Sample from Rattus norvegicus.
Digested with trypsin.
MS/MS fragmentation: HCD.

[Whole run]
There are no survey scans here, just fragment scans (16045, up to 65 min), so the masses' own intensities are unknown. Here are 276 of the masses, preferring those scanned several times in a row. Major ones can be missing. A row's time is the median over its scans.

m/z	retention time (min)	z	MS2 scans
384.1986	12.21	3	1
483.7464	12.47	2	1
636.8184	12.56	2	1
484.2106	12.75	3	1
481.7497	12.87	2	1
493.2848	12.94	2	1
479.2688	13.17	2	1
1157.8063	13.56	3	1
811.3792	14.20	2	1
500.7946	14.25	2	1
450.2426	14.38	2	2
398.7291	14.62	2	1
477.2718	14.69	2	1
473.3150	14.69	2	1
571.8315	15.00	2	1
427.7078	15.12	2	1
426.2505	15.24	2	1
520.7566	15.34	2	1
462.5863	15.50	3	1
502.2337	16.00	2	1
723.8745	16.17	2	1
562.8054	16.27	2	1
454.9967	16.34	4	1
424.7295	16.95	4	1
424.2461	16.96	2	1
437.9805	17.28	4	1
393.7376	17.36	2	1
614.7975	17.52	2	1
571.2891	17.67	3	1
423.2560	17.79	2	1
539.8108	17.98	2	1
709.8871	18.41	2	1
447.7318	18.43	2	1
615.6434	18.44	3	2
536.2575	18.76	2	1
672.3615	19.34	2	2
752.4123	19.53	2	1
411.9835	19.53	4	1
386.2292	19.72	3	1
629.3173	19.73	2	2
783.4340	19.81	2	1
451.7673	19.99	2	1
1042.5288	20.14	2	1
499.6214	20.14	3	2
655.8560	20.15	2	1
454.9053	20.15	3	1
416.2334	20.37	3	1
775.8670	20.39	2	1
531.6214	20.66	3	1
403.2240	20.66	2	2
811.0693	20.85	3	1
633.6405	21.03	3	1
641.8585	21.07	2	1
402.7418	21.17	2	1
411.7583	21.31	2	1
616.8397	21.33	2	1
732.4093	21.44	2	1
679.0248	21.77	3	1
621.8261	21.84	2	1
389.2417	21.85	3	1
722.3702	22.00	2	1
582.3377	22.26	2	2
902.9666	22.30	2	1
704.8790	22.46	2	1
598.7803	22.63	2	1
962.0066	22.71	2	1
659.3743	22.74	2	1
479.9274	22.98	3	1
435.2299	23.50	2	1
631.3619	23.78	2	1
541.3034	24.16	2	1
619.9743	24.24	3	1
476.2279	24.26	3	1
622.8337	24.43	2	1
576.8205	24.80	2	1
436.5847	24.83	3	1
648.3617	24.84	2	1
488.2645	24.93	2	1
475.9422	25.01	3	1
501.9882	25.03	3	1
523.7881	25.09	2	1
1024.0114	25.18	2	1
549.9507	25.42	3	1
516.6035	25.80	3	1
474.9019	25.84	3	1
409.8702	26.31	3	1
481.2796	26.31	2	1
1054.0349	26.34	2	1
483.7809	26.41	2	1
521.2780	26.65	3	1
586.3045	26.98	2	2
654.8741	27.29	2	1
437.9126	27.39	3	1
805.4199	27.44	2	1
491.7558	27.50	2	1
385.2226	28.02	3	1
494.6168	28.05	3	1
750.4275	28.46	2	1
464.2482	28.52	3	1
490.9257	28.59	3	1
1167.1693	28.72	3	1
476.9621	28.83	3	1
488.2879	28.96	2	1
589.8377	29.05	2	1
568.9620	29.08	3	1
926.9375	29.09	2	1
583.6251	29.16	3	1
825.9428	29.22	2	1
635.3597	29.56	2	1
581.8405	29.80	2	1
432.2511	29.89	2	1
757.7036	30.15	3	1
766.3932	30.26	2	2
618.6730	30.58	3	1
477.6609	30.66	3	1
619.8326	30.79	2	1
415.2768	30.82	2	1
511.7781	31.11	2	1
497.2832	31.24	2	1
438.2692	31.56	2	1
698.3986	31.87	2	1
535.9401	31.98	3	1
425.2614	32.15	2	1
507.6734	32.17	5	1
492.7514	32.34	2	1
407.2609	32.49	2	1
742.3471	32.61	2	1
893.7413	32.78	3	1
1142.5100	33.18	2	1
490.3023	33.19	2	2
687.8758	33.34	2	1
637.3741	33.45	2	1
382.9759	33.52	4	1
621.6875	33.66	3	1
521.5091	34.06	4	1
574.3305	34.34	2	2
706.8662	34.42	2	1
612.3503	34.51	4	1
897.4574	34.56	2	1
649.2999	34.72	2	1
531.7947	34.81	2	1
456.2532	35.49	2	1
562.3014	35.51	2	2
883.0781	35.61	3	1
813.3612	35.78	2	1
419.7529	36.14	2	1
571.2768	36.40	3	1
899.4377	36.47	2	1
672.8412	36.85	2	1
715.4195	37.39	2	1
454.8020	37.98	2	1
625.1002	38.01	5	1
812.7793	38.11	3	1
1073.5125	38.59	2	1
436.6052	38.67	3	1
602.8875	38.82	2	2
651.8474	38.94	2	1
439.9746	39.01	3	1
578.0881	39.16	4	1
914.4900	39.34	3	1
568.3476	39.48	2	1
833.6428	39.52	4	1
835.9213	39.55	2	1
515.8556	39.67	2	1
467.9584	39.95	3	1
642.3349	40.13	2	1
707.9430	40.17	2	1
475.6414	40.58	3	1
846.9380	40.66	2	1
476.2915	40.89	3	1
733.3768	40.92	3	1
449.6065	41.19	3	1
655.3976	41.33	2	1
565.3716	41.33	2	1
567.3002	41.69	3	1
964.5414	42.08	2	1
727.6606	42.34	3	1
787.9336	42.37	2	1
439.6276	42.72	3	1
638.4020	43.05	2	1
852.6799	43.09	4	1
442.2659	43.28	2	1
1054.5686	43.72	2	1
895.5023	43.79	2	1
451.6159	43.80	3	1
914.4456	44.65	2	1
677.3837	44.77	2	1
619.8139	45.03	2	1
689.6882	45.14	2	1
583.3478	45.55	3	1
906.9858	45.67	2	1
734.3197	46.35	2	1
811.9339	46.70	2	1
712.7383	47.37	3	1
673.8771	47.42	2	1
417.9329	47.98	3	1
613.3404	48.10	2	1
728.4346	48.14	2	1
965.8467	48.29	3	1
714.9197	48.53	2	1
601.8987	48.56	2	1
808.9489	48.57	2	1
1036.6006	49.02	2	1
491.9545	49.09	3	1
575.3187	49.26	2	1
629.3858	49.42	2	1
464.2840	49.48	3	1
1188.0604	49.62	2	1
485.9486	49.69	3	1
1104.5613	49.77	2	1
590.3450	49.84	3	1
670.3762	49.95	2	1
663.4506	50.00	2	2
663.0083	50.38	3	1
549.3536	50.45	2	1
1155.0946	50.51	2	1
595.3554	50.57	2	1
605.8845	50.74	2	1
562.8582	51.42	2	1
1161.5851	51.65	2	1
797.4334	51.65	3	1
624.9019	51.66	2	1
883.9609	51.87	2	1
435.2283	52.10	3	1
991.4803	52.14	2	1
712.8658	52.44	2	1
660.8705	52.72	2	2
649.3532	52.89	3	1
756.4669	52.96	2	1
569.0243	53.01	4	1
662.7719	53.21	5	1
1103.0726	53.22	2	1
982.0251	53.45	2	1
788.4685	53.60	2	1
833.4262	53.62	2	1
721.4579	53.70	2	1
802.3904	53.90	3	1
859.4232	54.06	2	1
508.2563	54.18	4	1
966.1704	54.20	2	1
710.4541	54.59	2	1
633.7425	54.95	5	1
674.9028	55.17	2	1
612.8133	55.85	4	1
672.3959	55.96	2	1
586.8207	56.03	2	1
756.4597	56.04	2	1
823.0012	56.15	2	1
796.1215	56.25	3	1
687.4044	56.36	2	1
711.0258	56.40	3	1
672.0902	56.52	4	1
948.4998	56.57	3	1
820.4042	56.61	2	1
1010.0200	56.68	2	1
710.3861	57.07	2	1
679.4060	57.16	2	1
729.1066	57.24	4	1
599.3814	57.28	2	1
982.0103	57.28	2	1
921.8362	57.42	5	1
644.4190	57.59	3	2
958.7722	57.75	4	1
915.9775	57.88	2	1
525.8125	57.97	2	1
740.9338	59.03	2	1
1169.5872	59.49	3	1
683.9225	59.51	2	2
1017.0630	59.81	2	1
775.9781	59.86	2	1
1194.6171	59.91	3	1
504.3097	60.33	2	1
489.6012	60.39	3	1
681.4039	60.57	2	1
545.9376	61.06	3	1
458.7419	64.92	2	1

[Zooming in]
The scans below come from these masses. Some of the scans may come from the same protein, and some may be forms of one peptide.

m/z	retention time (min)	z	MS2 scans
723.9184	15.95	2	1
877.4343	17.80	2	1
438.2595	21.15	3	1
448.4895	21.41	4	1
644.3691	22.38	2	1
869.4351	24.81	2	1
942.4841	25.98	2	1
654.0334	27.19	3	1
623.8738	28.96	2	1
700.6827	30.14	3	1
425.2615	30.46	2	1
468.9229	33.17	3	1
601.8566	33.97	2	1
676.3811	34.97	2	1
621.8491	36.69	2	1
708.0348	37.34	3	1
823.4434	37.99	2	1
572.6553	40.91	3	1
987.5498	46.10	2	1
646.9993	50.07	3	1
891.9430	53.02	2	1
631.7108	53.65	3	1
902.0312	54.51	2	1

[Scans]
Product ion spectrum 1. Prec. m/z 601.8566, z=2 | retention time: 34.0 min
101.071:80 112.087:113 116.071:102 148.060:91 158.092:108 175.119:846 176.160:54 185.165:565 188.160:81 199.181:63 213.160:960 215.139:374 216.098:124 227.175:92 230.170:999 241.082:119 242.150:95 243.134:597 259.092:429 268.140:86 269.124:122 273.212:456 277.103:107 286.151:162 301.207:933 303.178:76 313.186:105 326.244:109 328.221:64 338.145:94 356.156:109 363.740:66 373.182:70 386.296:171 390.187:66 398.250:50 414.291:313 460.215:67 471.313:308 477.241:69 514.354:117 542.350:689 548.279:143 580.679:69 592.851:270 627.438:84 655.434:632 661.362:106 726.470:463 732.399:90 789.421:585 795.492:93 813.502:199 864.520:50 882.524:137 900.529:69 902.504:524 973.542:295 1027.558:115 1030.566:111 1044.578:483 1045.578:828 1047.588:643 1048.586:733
Fragment annotation:
y1	175.119
y2	303.178
y4	477.241
y5	548.279
y6	661.362
y7	732.399
y8	789.421
y9	902.504
b1	301.207
b2	414.291
b3	471.313
b4	542.350
b5	655.434
b6	726.470
b7	813.502
b8	900.529
y1-NH3	158.092
y2-NH3	286.151
y3-NH3	373.182
y4-NH3	460.215
b7-H2O	795.492
b8-H2O	882.524
a1	273.212
a2	386.296
a4	514.354
a5	627.438
precursor-H2O²⁺	592.851
internal-SQ	216.098
internal-IGA	242.150
internal-GALA	313.186
Q immonium	101.071
R-NH3 immonium	112.087
intact tag	230.170
Call: (tmt)-AIGALASSQR (99%)
Source protein: Leucine zipper protein 1 (Luzp1, Q9ESV1)

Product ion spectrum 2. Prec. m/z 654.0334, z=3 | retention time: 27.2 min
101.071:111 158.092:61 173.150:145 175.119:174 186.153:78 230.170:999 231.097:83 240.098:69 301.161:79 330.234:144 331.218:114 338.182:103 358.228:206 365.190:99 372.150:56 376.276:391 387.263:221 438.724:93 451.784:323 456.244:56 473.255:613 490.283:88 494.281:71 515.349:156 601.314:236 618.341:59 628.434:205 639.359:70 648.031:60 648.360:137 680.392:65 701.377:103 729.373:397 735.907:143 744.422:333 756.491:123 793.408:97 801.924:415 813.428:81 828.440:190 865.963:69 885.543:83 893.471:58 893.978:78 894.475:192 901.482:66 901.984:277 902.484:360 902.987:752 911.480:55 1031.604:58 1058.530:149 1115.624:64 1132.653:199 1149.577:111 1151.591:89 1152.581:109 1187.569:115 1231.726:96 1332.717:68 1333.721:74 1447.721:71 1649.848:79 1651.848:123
Fragment annotation:
y1	376.276
y4²⁺	387.263
y5²⁺	451.784
y6	1031.604
y7	1132.653
y8	1231.726
y9²⁺	680.392
y10²⁺	744.422
b1	358.228
b2	473.255
b3	601.314
b4	729.373
b5	828.440
b7	1058.530
b8	1187.569
y2-NH3	515.349
y3-NH3	628.434
y4-NH3	756.491
y5-NH3	885.543
y7-NH3	1115.624
y10-NH3²⁺	735.907
b6-H2O	911.480
a1	330.234
a4	701.377
precursor-H2O³⁺	648.031
precursor-NH3³⁺	648.360
internal-TE	231.097
internal-DQQ	372.150
Q immonium	101.071
intact tag	230.170
Call: (tmt)-QDQQVTEEQLRK(tmt) (99%)
Source protein: Plasmalemma vesicle-associated protein (Plvap, Q9WV78)

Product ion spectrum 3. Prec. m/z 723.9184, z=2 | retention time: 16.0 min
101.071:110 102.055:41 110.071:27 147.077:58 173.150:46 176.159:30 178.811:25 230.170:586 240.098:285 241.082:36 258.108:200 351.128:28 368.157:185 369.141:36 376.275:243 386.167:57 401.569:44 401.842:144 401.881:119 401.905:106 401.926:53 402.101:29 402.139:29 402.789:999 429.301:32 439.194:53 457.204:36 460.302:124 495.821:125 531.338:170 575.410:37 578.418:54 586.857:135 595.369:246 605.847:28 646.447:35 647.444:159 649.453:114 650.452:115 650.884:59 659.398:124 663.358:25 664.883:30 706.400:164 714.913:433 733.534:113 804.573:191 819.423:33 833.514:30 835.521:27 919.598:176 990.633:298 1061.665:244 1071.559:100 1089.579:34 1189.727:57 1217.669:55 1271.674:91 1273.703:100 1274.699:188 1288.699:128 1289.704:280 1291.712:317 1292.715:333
Fragment annotation:
y1	376.275
y2	733.534
y3	804.573
y4	919.598
y4²⁺	460.302
y5	990.633
y5²⁺	495.821
y6	1061.665
y6²⁺	531.338
y7	1189.727
y7²⁺	595.369
y8²⁺	659.398
b2	258.108
b3	386.167
b4	457.204
b8	1071.559
y7-NH3²⁺	586.857
y8-NH3²⁺	650.884
b2-H2O	240.098
b2-NH3	241.082
b3-H2O	368.157
b3-NH3	369.141
b4-H2O	439.194
a1	102.055
precursor-H2O²⁺	714.913
internal-AK(tmt)	429.301
Q immonium	101.071
intact tag	230.170
Call: EQQAADAK(tmt)K(tmt) (99%)
Source protein: ADP-ribosylation factor GTPase-activating protein 2 (Arfgap2, Q3MID3)

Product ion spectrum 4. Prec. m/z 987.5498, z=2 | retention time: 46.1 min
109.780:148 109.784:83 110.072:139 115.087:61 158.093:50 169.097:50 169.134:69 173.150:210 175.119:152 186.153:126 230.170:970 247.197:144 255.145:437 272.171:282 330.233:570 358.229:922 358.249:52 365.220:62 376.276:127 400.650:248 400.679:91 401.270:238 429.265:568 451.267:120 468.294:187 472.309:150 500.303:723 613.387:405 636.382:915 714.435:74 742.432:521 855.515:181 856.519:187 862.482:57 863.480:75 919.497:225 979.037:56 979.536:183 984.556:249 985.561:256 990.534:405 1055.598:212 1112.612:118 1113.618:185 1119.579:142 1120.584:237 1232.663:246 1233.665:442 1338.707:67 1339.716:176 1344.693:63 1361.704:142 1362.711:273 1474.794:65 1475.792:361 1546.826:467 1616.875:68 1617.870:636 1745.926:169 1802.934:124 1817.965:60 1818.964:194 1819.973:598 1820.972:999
Fragment annotation:
y1	175.119
y2	272.171
y4	468.294
y6	636.382
y8	862.482
y9	919.497
y10	990.534
y11	1119.579
y12	1232.663
y13	1361.704
y14	1474.794
y16	1616.875
b1	358.229
b2	429.265
b3	500.303
b4	613.387
b5	742.432
b6	855.515
b7	984.556
b8	1055.598
b9	1112.612
b11	1338.707
y1-NH3	158.093
y2-NH3	255.145
y4-NH3	451.267
y13-NH3	1344.693
a1	330.233
a2	401.270
a3	472.309
a5	714.435
precursor-NH3²⁺	979.037
internal-PA	169.097
internal-PAPV	365.220
intact tag	230.170
b6 M+1	856.519
b7 M+1	985.561
Call: (tmt)-QAALELEAGPEPAPVPR (99%)
Source protein: E3 ubiquitin-protein ligase RNF135 (Rnf135, Q5M929)

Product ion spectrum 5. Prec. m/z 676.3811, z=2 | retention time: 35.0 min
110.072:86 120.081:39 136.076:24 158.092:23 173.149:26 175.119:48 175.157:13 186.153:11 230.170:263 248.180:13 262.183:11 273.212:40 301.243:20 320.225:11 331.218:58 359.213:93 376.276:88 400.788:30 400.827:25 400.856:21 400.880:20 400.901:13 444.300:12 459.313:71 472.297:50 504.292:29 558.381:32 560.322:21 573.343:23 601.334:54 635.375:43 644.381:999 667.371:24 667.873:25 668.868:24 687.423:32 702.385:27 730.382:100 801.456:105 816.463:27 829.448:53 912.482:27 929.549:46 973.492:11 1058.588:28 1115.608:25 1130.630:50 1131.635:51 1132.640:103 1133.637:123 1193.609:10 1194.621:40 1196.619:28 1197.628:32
Fragment annotation:
y1	376.276
b1	359.213
b2	472.297
b3	601.334
b4	730.382
b5	829.448
y2-CH4SO	459.313
y3-CH4SO	558.381
y4-CH4SO	687.423
y5-CH4SO	816.463
y6-CH4SO	929.549
b6-CH4SO	912.482
a1	331.218
a2	444.300
a3	573.343
a4	702.385
a5	801.456
precursor-CH4SO²⁺	644.381
precursor-H2O²⁺	667.371
precursor-NH3²⁺	667.873
intact tag	230.170
Call: (tmt)-ELEEVM(ox)K(tmt) (98%)
Source protein: Splicing regulatory glutamine/lysine-rich protein 1 (Srek1, A6I5E3)

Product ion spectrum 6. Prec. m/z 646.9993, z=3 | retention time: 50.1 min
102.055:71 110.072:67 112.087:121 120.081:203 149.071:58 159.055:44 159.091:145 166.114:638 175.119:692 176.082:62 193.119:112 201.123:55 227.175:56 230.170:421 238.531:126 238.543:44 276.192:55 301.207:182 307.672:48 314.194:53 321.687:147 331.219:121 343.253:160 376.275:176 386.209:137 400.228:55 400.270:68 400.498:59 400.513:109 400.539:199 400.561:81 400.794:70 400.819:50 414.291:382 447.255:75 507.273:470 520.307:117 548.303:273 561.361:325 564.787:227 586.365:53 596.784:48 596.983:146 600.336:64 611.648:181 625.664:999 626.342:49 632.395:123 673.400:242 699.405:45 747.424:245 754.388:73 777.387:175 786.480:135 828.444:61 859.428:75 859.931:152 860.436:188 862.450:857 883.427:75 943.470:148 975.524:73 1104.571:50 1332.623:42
Fragment annotation:
y1	175.119
y2	331.219
y2²⁺	166.114
y9²⁺	596.784
b1	301.207
b2	414.291
b3	561.361
b4	632.395
b5	747.424
b6	862.450
b8	1104.571
y2-NH3	314.194
y9-CH4SO²⁺	564.787
precursor-CH4SO³⁺	625.664
E immonium	102.055
R-NH3 immonium	112.087
F immonium	120.081
intact tag	230.170
Call: (tmt)-ALFADDIEEM(ox)VERR (99%)
Source protein: Zinc phosphodiesterase ELAC protein 2 (Elac2, Q8CGS5)

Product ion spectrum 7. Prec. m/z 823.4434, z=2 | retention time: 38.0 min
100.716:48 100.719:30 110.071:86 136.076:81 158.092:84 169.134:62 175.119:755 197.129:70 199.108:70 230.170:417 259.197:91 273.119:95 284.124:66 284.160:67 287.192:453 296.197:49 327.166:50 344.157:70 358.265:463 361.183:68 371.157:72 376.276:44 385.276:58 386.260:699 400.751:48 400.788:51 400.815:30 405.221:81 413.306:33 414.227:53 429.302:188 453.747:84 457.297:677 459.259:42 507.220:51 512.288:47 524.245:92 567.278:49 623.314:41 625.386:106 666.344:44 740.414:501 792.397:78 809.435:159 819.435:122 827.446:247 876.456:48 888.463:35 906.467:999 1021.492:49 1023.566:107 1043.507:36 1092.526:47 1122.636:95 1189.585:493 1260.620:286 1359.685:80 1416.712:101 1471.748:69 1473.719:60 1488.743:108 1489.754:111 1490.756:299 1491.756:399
Fragment annotation:
y1	175.119
y3	361.183
y4	524.245
y5	623.314
y7	819.435
y8	906.467
y9	1021.492
y10	1092.526
y11	1189.585
y12	1260.620
y13	1359.685
b1	287.192
b2	386.260
b3	457.297
b5	625.386
b6	740.414
b7	827.446
b9	1023.566
b10	1122.636
y1-NH3	158.092
y2-NH3	273.119
y3-NH3	344.157
y4-NH3	507.220
y8-H2O	888.463
b7-H2O	809.435
a1	259.197
a2	358.265
a3	429.302
internal-PV-CO	169.134
internal-PV	197.129
internal-PAD	284.124
internal-SPV	284.160
internal-PVV	296.197
internal-PADS	371.157
internal-PVVY	459.259
internal-PADSPV	567.278
Y immonium	136.076
intact tag	230.170
Call: (tmt)-GVAPADSPVVYADR (99%)
Source protein: LIM and cysteine-rich domains protein 1 (Lmcd1, Q6AYF2)

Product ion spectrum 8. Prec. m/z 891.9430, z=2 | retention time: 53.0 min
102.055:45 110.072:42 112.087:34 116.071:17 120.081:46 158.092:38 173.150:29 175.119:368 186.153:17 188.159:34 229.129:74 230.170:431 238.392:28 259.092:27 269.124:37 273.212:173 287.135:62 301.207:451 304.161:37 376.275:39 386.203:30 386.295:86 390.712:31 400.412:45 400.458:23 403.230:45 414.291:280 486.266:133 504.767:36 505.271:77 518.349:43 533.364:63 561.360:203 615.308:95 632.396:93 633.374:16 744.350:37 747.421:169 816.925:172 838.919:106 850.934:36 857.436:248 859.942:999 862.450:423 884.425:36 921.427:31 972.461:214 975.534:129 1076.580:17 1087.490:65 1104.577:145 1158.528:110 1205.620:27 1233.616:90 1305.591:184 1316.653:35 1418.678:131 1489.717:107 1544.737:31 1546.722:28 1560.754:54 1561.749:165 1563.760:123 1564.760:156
Compared with scan 6, this peptide measures about 156.10 Da lighter. The peaks in common include that scan's b1, b2, b3, b4, b5, b6, b8 and y1.
Fragment annotation:
y1	175.119
y2	304.161
y3	403.230
y7	921.427
b1	301.207
b2	414.291
b3	561.360
b4	632.396
b5	747.421
b6	862.450
b7	975.534
b8	1104.577
b9	1233.616
y1-NH3	158.092
y2-NH3	287.135
y3-NH3	386.203
y4-CH4SO	486.266
y5-CH4SO	615.308
y6-CH4SO	744.350
y7-CH4SO	857.436
y8-CH4SO	972.461
y9-CH4SO	1087.490
y10-CH4SO	1158.528
y11-CH4SO	1305.591
y12-CH4SO	1418.678
b10-CH4SO	1316.653
a1	273.212
a2	386.295
a3	533.364
a8	1076.580
a9	1205.620
precursor-CH4SO²⁺	859.942
internal-EE	259.092
E immonium	102.055
R-NH3 immonium	112.087
F immonium	120.081
intact tag	230.170
Call: (tmt)-ALFADDIEEM(ox)VER (99%)
Source protein: Zinc phosphodiesterase ELAC protein 2 (Elac2, Q8CGS5)

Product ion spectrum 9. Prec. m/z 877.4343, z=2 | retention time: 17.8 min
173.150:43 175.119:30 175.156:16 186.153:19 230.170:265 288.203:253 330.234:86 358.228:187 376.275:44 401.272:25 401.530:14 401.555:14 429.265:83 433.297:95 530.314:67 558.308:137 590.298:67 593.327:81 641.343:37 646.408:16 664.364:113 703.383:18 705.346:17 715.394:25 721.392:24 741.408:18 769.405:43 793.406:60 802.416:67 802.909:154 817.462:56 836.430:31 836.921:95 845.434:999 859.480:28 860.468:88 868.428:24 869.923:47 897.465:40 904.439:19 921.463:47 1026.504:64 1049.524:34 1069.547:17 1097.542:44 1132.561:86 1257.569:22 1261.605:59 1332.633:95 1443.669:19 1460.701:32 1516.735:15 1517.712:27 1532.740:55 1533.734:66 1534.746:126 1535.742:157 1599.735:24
Fragment annotation:
y1	376.275
y2	433.297
y3	593.327
y4	664.364
y5	793.406
y6	921.463
y7	1049.524
b1	358.228
b2	429.265
b3	558.308
b4	705.346
y6-NH3	904.439
y8-CH4SO	1132.561
y9-CH4SO	1261.605
y10-CH4SO	1332.633
b4-CH4SO	641.343
b5-CH4SO	769.405
b6-CH4SO	897.465
b7-CH4SO	1026.504
b8-CH4SO	1097.542
b9-CH4SO	1257.569
a1	330.234
a2	401.272
a3	530.314
precursor-CH4SO²⁺	845.434
precursor-H2O²⁺	868.428
intact tag	230.170
Call: (tmt)-QAEM(ox)QQEAC(cam)GK(tmt) (99%)
Source protein: Plasmalemma vesicle-associated protein (Plvap, Q9WV78)

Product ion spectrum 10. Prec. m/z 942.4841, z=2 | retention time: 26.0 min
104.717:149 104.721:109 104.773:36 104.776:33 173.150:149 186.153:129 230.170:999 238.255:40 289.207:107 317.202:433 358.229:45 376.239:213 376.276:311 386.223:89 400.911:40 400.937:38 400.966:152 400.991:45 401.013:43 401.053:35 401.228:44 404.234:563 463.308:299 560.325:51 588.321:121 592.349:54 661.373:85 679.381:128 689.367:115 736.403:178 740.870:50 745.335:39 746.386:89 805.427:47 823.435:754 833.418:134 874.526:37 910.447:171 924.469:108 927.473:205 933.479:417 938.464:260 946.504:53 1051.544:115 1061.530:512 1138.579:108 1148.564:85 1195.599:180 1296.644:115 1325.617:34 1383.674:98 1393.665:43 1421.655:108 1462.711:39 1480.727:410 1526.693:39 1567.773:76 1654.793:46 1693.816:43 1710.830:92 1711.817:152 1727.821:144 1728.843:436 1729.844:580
Fragment annotation:
y1	376.276
y2	463.308
y3	592.349
y4	679.381
y5	736.403
y6	823.435
y7	938.464
y8	1051.544
y9	1138.579
y10	1195.599
y11	1296.644
y12	1383.674
y13	1480.727
y13²⁺	740.870
y14	1567.773
b1	317.202
b2	404.234
b4	588.321
b5	689.367
b6	746.386
b7	833.418
b8	946.504
b9	1061.530
b10	1148.564
b13	1421.655
y4-H2O	661.373
y6-H2O	805.427
y13-H2O	1462.711
b2-H2O	386.223
a1	289.207
a2	376.239
a4	560.325
a13	1393.665
precursor-H2O²⁺	933.479
intact tag	230.170
Call: (tmt)-SSPSTGSLDSGSESK(tmt) (99%)
Source protein: Arf-GAP with coiled-coil, ANK repeat and PH domain-containing protein 2 (Acap2, Q5FVC7)

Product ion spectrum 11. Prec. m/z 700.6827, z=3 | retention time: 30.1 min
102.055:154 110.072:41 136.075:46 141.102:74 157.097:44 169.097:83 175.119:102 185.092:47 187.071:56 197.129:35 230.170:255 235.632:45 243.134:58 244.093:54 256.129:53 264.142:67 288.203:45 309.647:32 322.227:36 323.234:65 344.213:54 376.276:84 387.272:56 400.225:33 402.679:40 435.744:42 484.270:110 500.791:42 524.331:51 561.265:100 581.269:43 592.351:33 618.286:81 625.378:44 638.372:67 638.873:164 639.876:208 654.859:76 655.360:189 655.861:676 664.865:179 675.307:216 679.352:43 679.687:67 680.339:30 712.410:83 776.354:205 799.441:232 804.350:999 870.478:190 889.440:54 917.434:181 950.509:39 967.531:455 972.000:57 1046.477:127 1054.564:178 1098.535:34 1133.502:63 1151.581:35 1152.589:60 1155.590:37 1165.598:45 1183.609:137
Fragment annotation:
y1	175.119
y2	288.203
y3	387.272
y4	524.331
y5	625.378
y6	712.410
y7	799.441
y7²⁺	400.225
y8	870.478
y8²⁺	435.744
y9	967.531
y9²⁺	484.270
y10	1054.564
y11	1183.609
b1	344.213
b3	561.265
b4	618.286
b5	675.307
b6	804.350
b7	917.434
b8	1046.477
b9	1133.502
y9-NH3	950.509
y11-H2O	1165.598
a6	776.354
a7	889.440
internal-PA-CO	141.102
internal-SP-CO	157.097
internal-PA	169.097
internal-SP	185.092
internal-GE	187.071
internal-EI	243.134
internal-GGE	244.093
internal-SPA	256.129
internal-PASSTH	581.269
E immonium	102.055
H immonium	110.072
intact tag	230.170
Call: (tmt)-NGC(cam)GGEIESPASSTHVLR (99%)
Source protein: Integrin beta (rCG_52552, A6IRK0)

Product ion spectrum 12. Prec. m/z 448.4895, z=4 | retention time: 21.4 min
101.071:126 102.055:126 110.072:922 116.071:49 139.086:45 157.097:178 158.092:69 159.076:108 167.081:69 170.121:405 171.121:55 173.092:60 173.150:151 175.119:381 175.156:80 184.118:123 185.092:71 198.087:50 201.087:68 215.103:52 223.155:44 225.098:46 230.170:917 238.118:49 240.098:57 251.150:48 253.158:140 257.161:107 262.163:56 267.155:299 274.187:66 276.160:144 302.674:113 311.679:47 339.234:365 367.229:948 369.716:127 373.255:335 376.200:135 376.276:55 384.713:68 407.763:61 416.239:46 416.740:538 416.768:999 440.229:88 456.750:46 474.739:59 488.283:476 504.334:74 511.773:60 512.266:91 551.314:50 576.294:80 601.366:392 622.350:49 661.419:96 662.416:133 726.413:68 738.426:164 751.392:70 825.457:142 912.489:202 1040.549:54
Fragment annotation:
y1	175.119
y2	274.187
y3	373.255
y4	488.283
y5	601.366
y6	738.426
y6²⁺	369.716
y7	825.457
y8	912.489
y8²⁺	456.750
y9	1040.549
b1	367.229
b1²⁺	184.118
b3	551.314
b3²⁺	276.160
b4	622.350
b4²⁺	311.679
b5	751.392
b5²⁺	376.200
b6²⁺	440.229
y1-NH3	158.092
y2-NH3	257.161
y9-H2O²⁺	511.773
y9-NH3²⁺	512.266
y10-H2O²⁺	576.294
b3-H2O²⁺	267.155
b4-H2O²⁺	302.674
b7-H2O²⁺	474.739
a1	339.234
internal-PS-CO	157.097
internal-SA	159.076
internal-PS-H2O	167.081
internal-AE-CO	173.092
internal-PS	185.092
internal-AE	201.087
internal-DV	215.103
internal-HI-CO	223.155
internal-SH	225.098
internal-HI	251.150
Q immonium	101.071
E immonium	102.055
H immonium	110.072
intact tag	230.170
Call: (tmt)-HPSAEQSSHIDVVR (99%)
Source protein: Vir like m6A methyltransferase associated (Virma, D3ZKC9)

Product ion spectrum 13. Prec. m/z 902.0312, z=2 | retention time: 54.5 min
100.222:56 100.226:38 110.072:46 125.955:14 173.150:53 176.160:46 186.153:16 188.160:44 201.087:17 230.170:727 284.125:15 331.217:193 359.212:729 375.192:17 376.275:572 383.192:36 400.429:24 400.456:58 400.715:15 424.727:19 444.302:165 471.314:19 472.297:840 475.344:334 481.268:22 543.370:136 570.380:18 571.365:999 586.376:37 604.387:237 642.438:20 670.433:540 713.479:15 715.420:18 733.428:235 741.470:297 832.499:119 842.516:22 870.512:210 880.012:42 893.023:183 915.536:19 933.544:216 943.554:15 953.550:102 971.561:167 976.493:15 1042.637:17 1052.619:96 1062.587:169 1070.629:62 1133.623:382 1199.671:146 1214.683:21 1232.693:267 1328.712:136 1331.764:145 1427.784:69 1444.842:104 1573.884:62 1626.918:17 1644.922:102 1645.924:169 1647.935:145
Fragment annotation:
y1	376.275
y2	475.344
y3	604.387
y4	733.428
y5	832.499
y6	933.544
y7	1062.587
y8	1133.623
y9	1232.693
y10	1331.764
y11	1444.842
b1	359.212
b2	472.297
b3	571.365
b4	670.433
b5	741.470
b6	870.512
b7	971.561
b8	1070.629
b9	1199.671
b10	1328.712
b11	1427.784
y3-H2O	586.376
y4-H2O	715.420
y6-H2O	915.536
y9-H2O	1214.683
b7-H2O	953.550
b8-H2O	1052.619
a1	331.217
a2	444.302
a3	543.370
a4	642.438
a5	713.479
a6	842.516
a8	1042.637
precursor-H2O²⁺	893.023
internal-AE	201.087
intact tag	230.170
Call: (tmt)-ELVVAETVEEVK(tmt) (99%)
Source protein: Large ribosomal subunit protein mL50 (ENSRNOG00000068816, A0A8I6AF38)

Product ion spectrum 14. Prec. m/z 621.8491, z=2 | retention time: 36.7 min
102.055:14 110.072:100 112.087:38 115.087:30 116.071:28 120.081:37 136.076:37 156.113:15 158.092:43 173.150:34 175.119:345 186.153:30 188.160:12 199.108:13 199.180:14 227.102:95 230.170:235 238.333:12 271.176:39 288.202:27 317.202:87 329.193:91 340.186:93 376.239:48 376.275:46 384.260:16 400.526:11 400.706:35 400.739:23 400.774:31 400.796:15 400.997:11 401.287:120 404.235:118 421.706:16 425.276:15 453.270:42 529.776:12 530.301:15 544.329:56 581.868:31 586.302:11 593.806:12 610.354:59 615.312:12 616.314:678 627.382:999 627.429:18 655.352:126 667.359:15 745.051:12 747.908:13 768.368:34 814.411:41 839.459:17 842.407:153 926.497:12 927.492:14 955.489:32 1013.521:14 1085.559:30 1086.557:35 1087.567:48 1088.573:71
Fragment annotation:
y1	175.119
y2	288.202
y3	401.287
y5	627.382
y7	839.459
y8	926.497
b1	317.202
b2	404.235
b4	616.314
b6	842.407
b7	955.489
y1-NH3	158.092
y2-NH3	271.176
y3-NH3	384.260
y5-NH3	610.354
a2	376.239
a6	814.411
a7	927.492
internal-PE-CO	199.108
internal-PE	227.102
internal-PEL	340.186
internal-PELL	453.270
E immonium	102.055
R-NH3 immonium	112.087
intact tag	230.170
Call: (tmt)-SSPDPELLR (99%)
Source protein: WD repeat domain 73 (Wdr73, A0ABK0LB16)

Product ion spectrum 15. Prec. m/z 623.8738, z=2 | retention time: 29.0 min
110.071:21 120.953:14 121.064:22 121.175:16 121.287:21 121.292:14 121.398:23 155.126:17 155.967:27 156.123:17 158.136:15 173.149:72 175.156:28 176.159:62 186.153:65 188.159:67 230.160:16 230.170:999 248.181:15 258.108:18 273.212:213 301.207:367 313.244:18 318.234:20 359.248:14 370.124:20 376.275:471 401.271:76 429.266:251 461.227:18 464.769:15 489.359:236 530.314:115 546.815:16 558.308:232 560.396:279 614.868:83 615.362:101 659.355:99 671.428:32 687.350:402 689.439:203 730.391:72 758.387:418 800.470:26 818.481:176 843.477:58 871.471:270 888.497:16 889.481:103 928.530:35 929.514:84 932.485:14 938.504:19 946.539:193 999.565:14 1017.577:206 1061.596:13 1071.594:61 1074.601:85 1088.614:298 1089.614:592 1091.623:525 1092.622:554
Fragment annotation:
y1	376.275
y2	489.359
y3	560.396
y4	689.439
y5	818.481
y6	946.539
b1	301.207
b2	429.266
b3	558.308
b4	687.350
b5	758.387
b6	871.471
y1-NH3	359.248
y4-H2O	671.428
y5-H2O	800.470
y6-H2O	928.530
y6-NH3	929.514
y6-H2O²⁺	464.769
a1	273.212
a2	401.271
a3	530.314
a4	659.355
a5	730.391
a6	843.477
precursor-H2O²⁺	614.868
precursor-NH3²⁺	615.362
internal-QE	258.108
intact tag	230.170
Call: (tmt)-AQEEALK(tmt) (99%)
Source protein: Intercellular adhesion molecule 1 (Icam1, Q00238)

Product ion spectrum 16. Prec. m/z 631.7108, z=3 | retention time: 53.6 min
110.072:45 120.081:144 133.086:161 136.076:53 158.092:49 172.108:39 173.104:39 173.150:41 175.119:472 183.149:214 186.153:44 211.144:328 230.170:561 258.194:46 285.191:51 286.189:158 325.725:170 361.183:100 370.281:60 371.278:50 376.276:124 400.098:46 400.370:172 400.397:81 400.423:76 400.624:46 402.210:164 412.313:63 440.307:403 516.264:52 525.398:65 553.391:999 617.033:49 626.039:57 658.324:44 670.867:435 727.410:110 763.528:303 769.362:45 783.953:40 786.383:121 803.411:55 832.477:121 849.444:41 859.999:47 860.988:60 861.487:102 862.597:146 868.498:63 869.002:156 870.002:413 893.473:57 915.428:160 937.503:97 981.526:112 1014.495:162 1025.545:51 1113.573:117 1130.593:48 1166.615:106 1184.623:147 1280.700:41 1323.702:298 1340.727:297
Fragment annotation:
y1	175.119
y3	361.183
y7	803.411
y7²⁺	402.210
y9²⁺	516.264
y10	1130.593
y12	1340.727
y12²⁺	670.867
y13²⁺	727.410
y14²⁺	783.953
b2	440.307
b3	553.391
b5	763.528
b6	862.597
b14²⁺	859.999
y1-NH3	158.092
y6-NH3	658.324
y7-NH3	786.383
y8-NH3	915.428
y9-NH3	1014.495
y10-NH3	1113.573
y12-NH3	1323.702
a2	412.313
a3	525.398
precursor-NH3³⁺	626.039
internal-IP-CO	183.149
internal-IP	211.144
intact tag	230.170
Call: (tmt)-PLIPIVVEQTGRGER (99%)
Source protein: ATP-dependent Clp protease proteolytic subunit (Clpp, A6KQT9)

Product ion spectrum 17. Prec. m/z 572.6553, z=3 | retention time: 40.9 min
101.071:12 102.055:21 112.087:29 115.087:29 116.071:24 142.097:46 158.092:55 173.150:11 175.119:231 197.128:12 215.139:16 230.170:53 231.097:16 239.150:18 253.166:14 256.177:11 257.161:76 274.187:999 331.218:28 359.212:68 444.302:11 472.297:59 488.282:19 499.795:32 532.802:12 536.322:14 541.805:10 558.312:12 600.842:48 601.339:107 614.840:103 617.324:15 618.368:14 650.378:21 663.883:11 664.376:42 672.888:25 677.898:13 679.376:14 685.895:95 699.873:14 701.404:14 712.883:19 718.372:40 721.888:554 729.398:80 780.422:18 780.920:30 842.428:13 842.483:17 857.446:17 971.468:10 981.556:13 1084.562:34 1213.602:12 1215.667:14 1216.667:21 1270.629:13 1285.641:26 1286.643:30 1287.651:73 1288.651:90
Fragment annotation:
y1	175.119
y2	274.187
y4	488.282
y5	617.324
y6	718.372
y9²⁺	558.312
y11²⁺	679.376
b1	359.212
b2	472.297
b3	601.339
b4	729.398
b5	842.483
b6²⁺	499.795
b8²⁺	614.840
b9²⁺	664.376
b10²⁺	721.888
y1-NH3	158.092
y2-H2O	256.177
y2-NH3	257.161
y7-NH3	857.446
b6-NH3	981.556
b7-NH3²⁺	541.805
b10-H2O²⁺	712.883
a1	331.218
a2	444.302
a4	701.404
internal-TE	231.097
Q immonium	101.071
E immonium	102.055
R-NH3 immonium	112.087
intact tag	230.170
Call: (tmt)-ELEQLRTEVDVR (99%)
Source protein: Plasmalemma vesicle-associated protein (Plvap, Q9WV78)

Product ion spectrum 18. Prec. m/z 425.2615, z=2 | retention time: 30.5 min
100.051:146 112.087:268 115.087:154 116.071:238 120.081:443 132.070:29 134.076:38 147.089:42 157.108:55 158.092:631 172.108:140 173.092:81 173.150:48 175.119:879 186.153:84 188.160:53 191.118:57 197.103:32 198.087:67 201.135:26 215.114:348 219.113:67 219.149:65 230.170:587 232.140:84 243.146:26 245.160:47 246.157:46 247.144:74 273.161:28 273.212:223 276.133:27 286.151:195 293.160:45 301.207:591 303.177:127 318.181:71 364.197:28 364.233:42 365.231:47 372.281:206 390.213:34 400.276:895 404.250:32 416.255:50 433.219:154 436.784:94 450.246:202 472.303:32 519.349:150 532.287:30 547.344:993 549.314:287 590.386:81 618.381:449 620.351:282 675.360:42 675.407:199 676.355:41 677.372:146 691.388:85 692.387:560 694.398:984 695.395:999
Fragment annotation: nothing assigned
Call: unknown

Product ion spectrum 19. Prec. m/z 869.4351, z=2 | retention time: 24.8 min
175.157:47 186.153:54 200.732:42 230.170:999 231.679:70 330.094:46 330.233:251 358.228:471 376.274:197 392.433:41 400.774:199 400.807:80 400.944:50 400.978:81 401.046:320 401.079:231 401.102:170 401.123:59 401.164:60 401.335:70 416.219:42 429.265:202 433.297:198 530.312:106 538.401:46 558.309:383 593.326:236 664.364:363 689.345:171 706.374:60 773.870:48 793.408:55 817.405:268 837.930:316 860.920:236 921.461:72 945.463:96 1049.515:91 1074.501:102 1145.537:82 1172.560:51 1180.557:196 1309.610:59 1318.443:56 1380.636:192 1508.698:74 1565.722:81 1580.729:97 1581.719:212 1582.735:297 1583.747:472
Compared with scan 9, the neutral mass is about 16.00 Da lighter. The peaks in common include scan 9's b3, y1, y2, y3, y4, y5, y6 and y7. Moved by the same mass: that scan's b4 to 689.345.
Fragment annotation:
y1	376.274
y2	433.297
y3	593.326
y4	664.364
y5	793.408
y6	921.461
y7	1049.515
y8	1180.557
y9	1309.610
y10	1380.636
b1	358.228
b2	429.265
b3	558.309
b4	689.345
b5	817.405
b6	945.463
b7	1074.501
b8	1145.537
a1	330.233
a3	530.312
precursor-NH3²⁺	860.920
intact tag	230.170
Call: (tmt)-QAEMQQEAC(cam)GK(tmt) (99%)
Source protein: Plasmalemma vesicle-associated protein (Plvap, Q9WV78)

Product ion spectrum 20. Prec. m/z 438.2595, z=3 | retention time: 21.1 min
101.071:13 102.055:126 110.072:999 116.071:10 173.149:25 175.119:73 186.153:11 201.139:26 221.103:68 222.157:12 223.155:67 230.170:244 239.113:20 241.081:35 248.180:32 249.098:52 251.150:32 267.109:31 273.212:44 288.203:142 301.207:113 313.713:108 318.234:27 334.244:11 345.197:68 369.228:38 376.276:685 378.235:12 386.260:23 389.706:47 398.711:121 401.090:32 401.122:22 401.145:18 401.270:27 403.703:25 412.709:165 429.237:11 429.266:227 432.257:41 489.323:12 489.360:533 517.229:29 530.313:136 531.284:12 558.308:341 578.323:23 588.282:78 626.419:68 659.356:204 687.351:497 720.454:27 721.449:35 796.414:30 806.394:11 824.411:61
Fragment annotation:
y1	376.276
y2	489.360
y3	626.419
y3²⁺	313.713
y4²⁺	378.235
b1	301.207
b2	429.266
b3	558.308
b4	687.351
b5	824.411
b5²⁺	412.709
y4-H2O²⁺	369.228
b5-H2O	806.394
b5-H2O²⁺	403.703
a1	273.212
a2	401.270
a3	530.313
a4	659.356
a5	796.414
precursor-H2O³⁺	432.257
internal-HI-CO	223.155
internal-EH-CO	239.113
internal-EH-H2O	249.098
internal-HI	251.150
internal-EH	267.109
Q immonium	101.071
E immonium	102.055
H immonium	110.072
intact tag	230.170
Call: (tmt)-AQEEHIK(tmt) (98%)
Source protein: Transmembrane protein 143 (Tmem143, D3ZSD8)

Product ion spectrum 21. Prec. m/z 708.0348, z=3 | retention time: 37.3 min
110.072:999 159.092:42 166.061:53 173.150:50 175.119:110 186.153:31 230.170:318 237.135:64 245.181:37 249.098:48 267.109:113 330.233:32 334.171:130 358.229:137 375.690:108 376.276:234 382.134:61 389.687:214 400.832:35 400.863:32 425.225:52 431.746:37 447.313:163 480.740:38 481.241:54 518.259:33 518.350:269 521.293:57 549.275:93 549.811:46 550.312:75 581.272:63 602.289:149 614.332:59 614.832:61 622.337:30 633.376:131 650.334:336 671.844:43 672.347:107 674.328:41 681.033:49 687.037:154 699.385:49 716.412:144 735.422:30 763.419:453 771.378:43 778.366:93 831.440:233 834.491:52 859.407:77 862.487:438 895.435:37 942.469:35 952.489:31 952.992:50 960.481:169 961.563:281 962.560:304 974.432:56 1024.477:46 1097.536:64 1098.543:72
Fragment annotation:
y1	376.276
y2	447.313
y3	518.350
y4	633.376
y6	895.435
y7	1024.477
y8²⁺	581.272
b1	358.229
b2	521.293
b3	650.334
b4	763.419
b5	862.487
b6	961.563
b7²⁺	549.811
b8²⁺	614.332
b9²⁺	671.844
y5-CH4SO	716.412
y6-CH4SO	831.440
y7-CH4SO	960.481
y8-CH4SO	1097.536
y8-CH4SO²⁺	549.275
a1	330.233
a3	622.337
a4	735.422
a5	834.491
internal-VH	237.135
internal-HE-H2O	249.098
internal-HE	267.109
internal-HED	382.134
H immonium	110.072
intact tag	230.170
b8²⁺ M+1	614.832
b6 M+1	962.560
y8-CH4SO M+1	1098.543
Call: (tmt)-QYELVVHEDM(ox)DAAK(tmt) (75%)

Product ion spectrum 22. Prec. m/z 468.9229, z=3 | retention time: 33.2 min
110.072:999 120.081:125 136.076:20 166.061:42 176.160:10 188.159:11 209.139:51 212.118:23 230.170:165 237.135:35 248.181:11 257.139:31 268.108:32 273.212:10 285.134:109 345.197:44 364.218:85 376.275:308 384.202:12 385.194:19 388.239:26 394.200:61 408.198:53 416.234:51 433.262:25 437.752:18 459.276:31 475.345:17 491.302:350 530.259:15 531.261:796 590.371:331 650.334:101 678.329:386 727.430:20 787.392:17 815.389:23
Fragment annotation:
y1	376.275
y2	491.302
y3	590.371
y4	727.430
y4²⁺	364.218
y5²⁺	437.752
b1	345.197
b2	416.234
b3	531.261
b4	678.329
b5	815.389
b5²⁺	408.198
a2	388.239
a4	650.334
a5	787.392
internal-HV-CO	209.139
internal-HV	237.135
internal-FH-CO	257.139
internal-FH	285.134
internal-FHV	384.202
H immonium	110.072
F immonium	120.081
intact tag	230.170
Call: (tmt)-DADFHVDK(tmt) (99%)
Source protein: Alpha-1-antiproteinase (Serpina1, P17475)

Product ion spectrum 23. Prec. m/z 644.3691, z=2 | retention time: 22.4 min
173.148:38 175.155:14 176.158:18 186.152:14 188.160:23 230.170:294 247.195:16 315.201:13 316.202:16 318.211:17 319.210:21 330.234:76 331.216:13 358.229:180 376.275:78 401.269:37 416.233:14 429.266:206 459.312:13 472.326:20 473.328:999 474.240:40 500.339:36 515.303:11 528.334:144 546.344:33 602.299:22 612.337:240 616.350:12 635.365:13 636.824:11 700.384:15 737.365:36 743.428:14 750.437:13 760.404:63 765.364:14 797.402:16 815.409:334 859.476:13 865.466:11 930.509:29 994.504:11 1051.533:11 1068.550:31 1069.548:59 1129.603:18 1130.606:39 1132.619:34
Fragment annotation:
y1	376.275
y2	473.328
y5	760.404
y6	859.476
y7	930.509
b1	358.229
b2	429.266
b3	528.334
b5	700.384
b6	815.409
b6-H2O	797.402
a1	330.234
a2	401.269
a3	500.339
precursor-H2O²⁺	635.365
intact tag	230.170
Call: (tmt)-QAVDGDPK(tmt) (99%)
Source protein: Intercellular adhesion molecule 1 (Icam1, Q00238)

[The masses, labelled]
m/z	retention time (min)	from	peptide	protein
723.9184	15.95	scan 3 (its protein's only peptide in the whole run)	EQQAADAK(tmt)K(tmt)	Arfgap2 (rests on one peptide)
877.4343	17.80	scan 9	(tmt)-QAEM(ox)QQEAC(cam)GK(tmt)	Plvap
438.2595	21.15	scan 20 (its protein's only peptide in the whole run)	(tmt)-AQEEHIK(tmt)	Tmem143 (rests on one peptide)
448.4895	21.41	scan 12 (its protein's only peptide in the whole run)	(tmt)-HPSAEQSSHIDVVR	Virma (rests on one peptide)
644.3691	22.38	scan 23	(tmt)-QAVDGDPK(tmt)	Icam1
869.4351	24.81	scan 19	(tmt)-QAEMQQEAC(cam)GK(tmt)	Plvap
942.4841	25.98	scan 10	(tmt)-SSPSTGSLDSGSESK(tmt)	Acap2
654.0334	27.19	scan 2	(tmt)-QDQQVTEEQLRK(tmt)	Plvap
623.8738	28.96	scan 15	(tmt)-AQEEALK(tmt)	Icam1
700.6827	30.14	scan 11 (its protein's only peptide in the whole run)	(tmt)-NGC(cam)GGEIESPASSTHVLR	Integrin beta (A6IRK0) (rests on one peptide)
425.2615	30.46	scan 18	unknown	-
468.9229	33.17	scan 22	(tmt)-DADFHVDK(tmt)	Serpina1
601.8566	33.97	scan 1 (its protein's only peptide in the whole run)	(tmt)-AIGALASSQR	Luzp1 (rests on one peptide)
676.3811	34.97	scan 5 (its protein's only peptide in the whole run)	(tmt)-ELEEVM(ox)K(tmt)	Srek1 (rests on one peptide)
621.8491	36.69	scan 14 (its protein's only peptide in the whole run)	(tmt)-SSPDPELLR	Wdr73 (rests on one peptide)
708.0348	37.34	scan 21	(tmt)-QYELVVHEDM(ox)DAAK(tmt) (uncertain)	-
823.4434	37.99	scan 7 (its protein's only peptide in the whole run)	(tmt)-GVAPADSPVVYADR	Lmcd1 (rests on one peptide)
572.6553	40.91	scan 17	(tmt)-ELEQLRTEVDVR	Plvap
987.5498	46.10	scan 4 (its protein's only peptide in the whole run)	(tmt)-QAALELEAGPEPAPVPR	Rnf135 (rests on one peptide)
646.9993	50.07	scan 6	(tmt)-ALFADDIEEM(ox)VERR	Elac2
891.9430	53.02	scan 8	(tmt)-ALFADDIEEM(ox)VER	Elac2
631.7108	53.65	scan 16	(tmt)-PLIPIVVEQTGRGER	Clpp
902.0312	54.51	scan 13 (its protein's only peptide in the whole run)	(tmt)-ELVVAETVEEVK(tmt)	Large ribosomal subunit protein mL50 (A0A8I6AF38) (rests on one peptide)

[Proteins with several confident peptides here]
- Scans 2, 9, 17 and 19: 3 peptides of Plasmalemma vesicle-associated protein (Plvap, Q9WV78). These scans cover residues 191-201, 208-219 and 368-379 of its 438 residues.
- Scans 6 and 8: 2 peptides of Zinc phosphodiesterase ELAC protein 2 (Elac2, Q8CGS5). These scans cover residues 768-781 of its 827 residues.
- Scans 15 and 23: 2 peptides of Intercellular adhesion molecule 1 (Icam1, Q00238). These scans cover residues 160-167 and 531-537 of its 545 residues.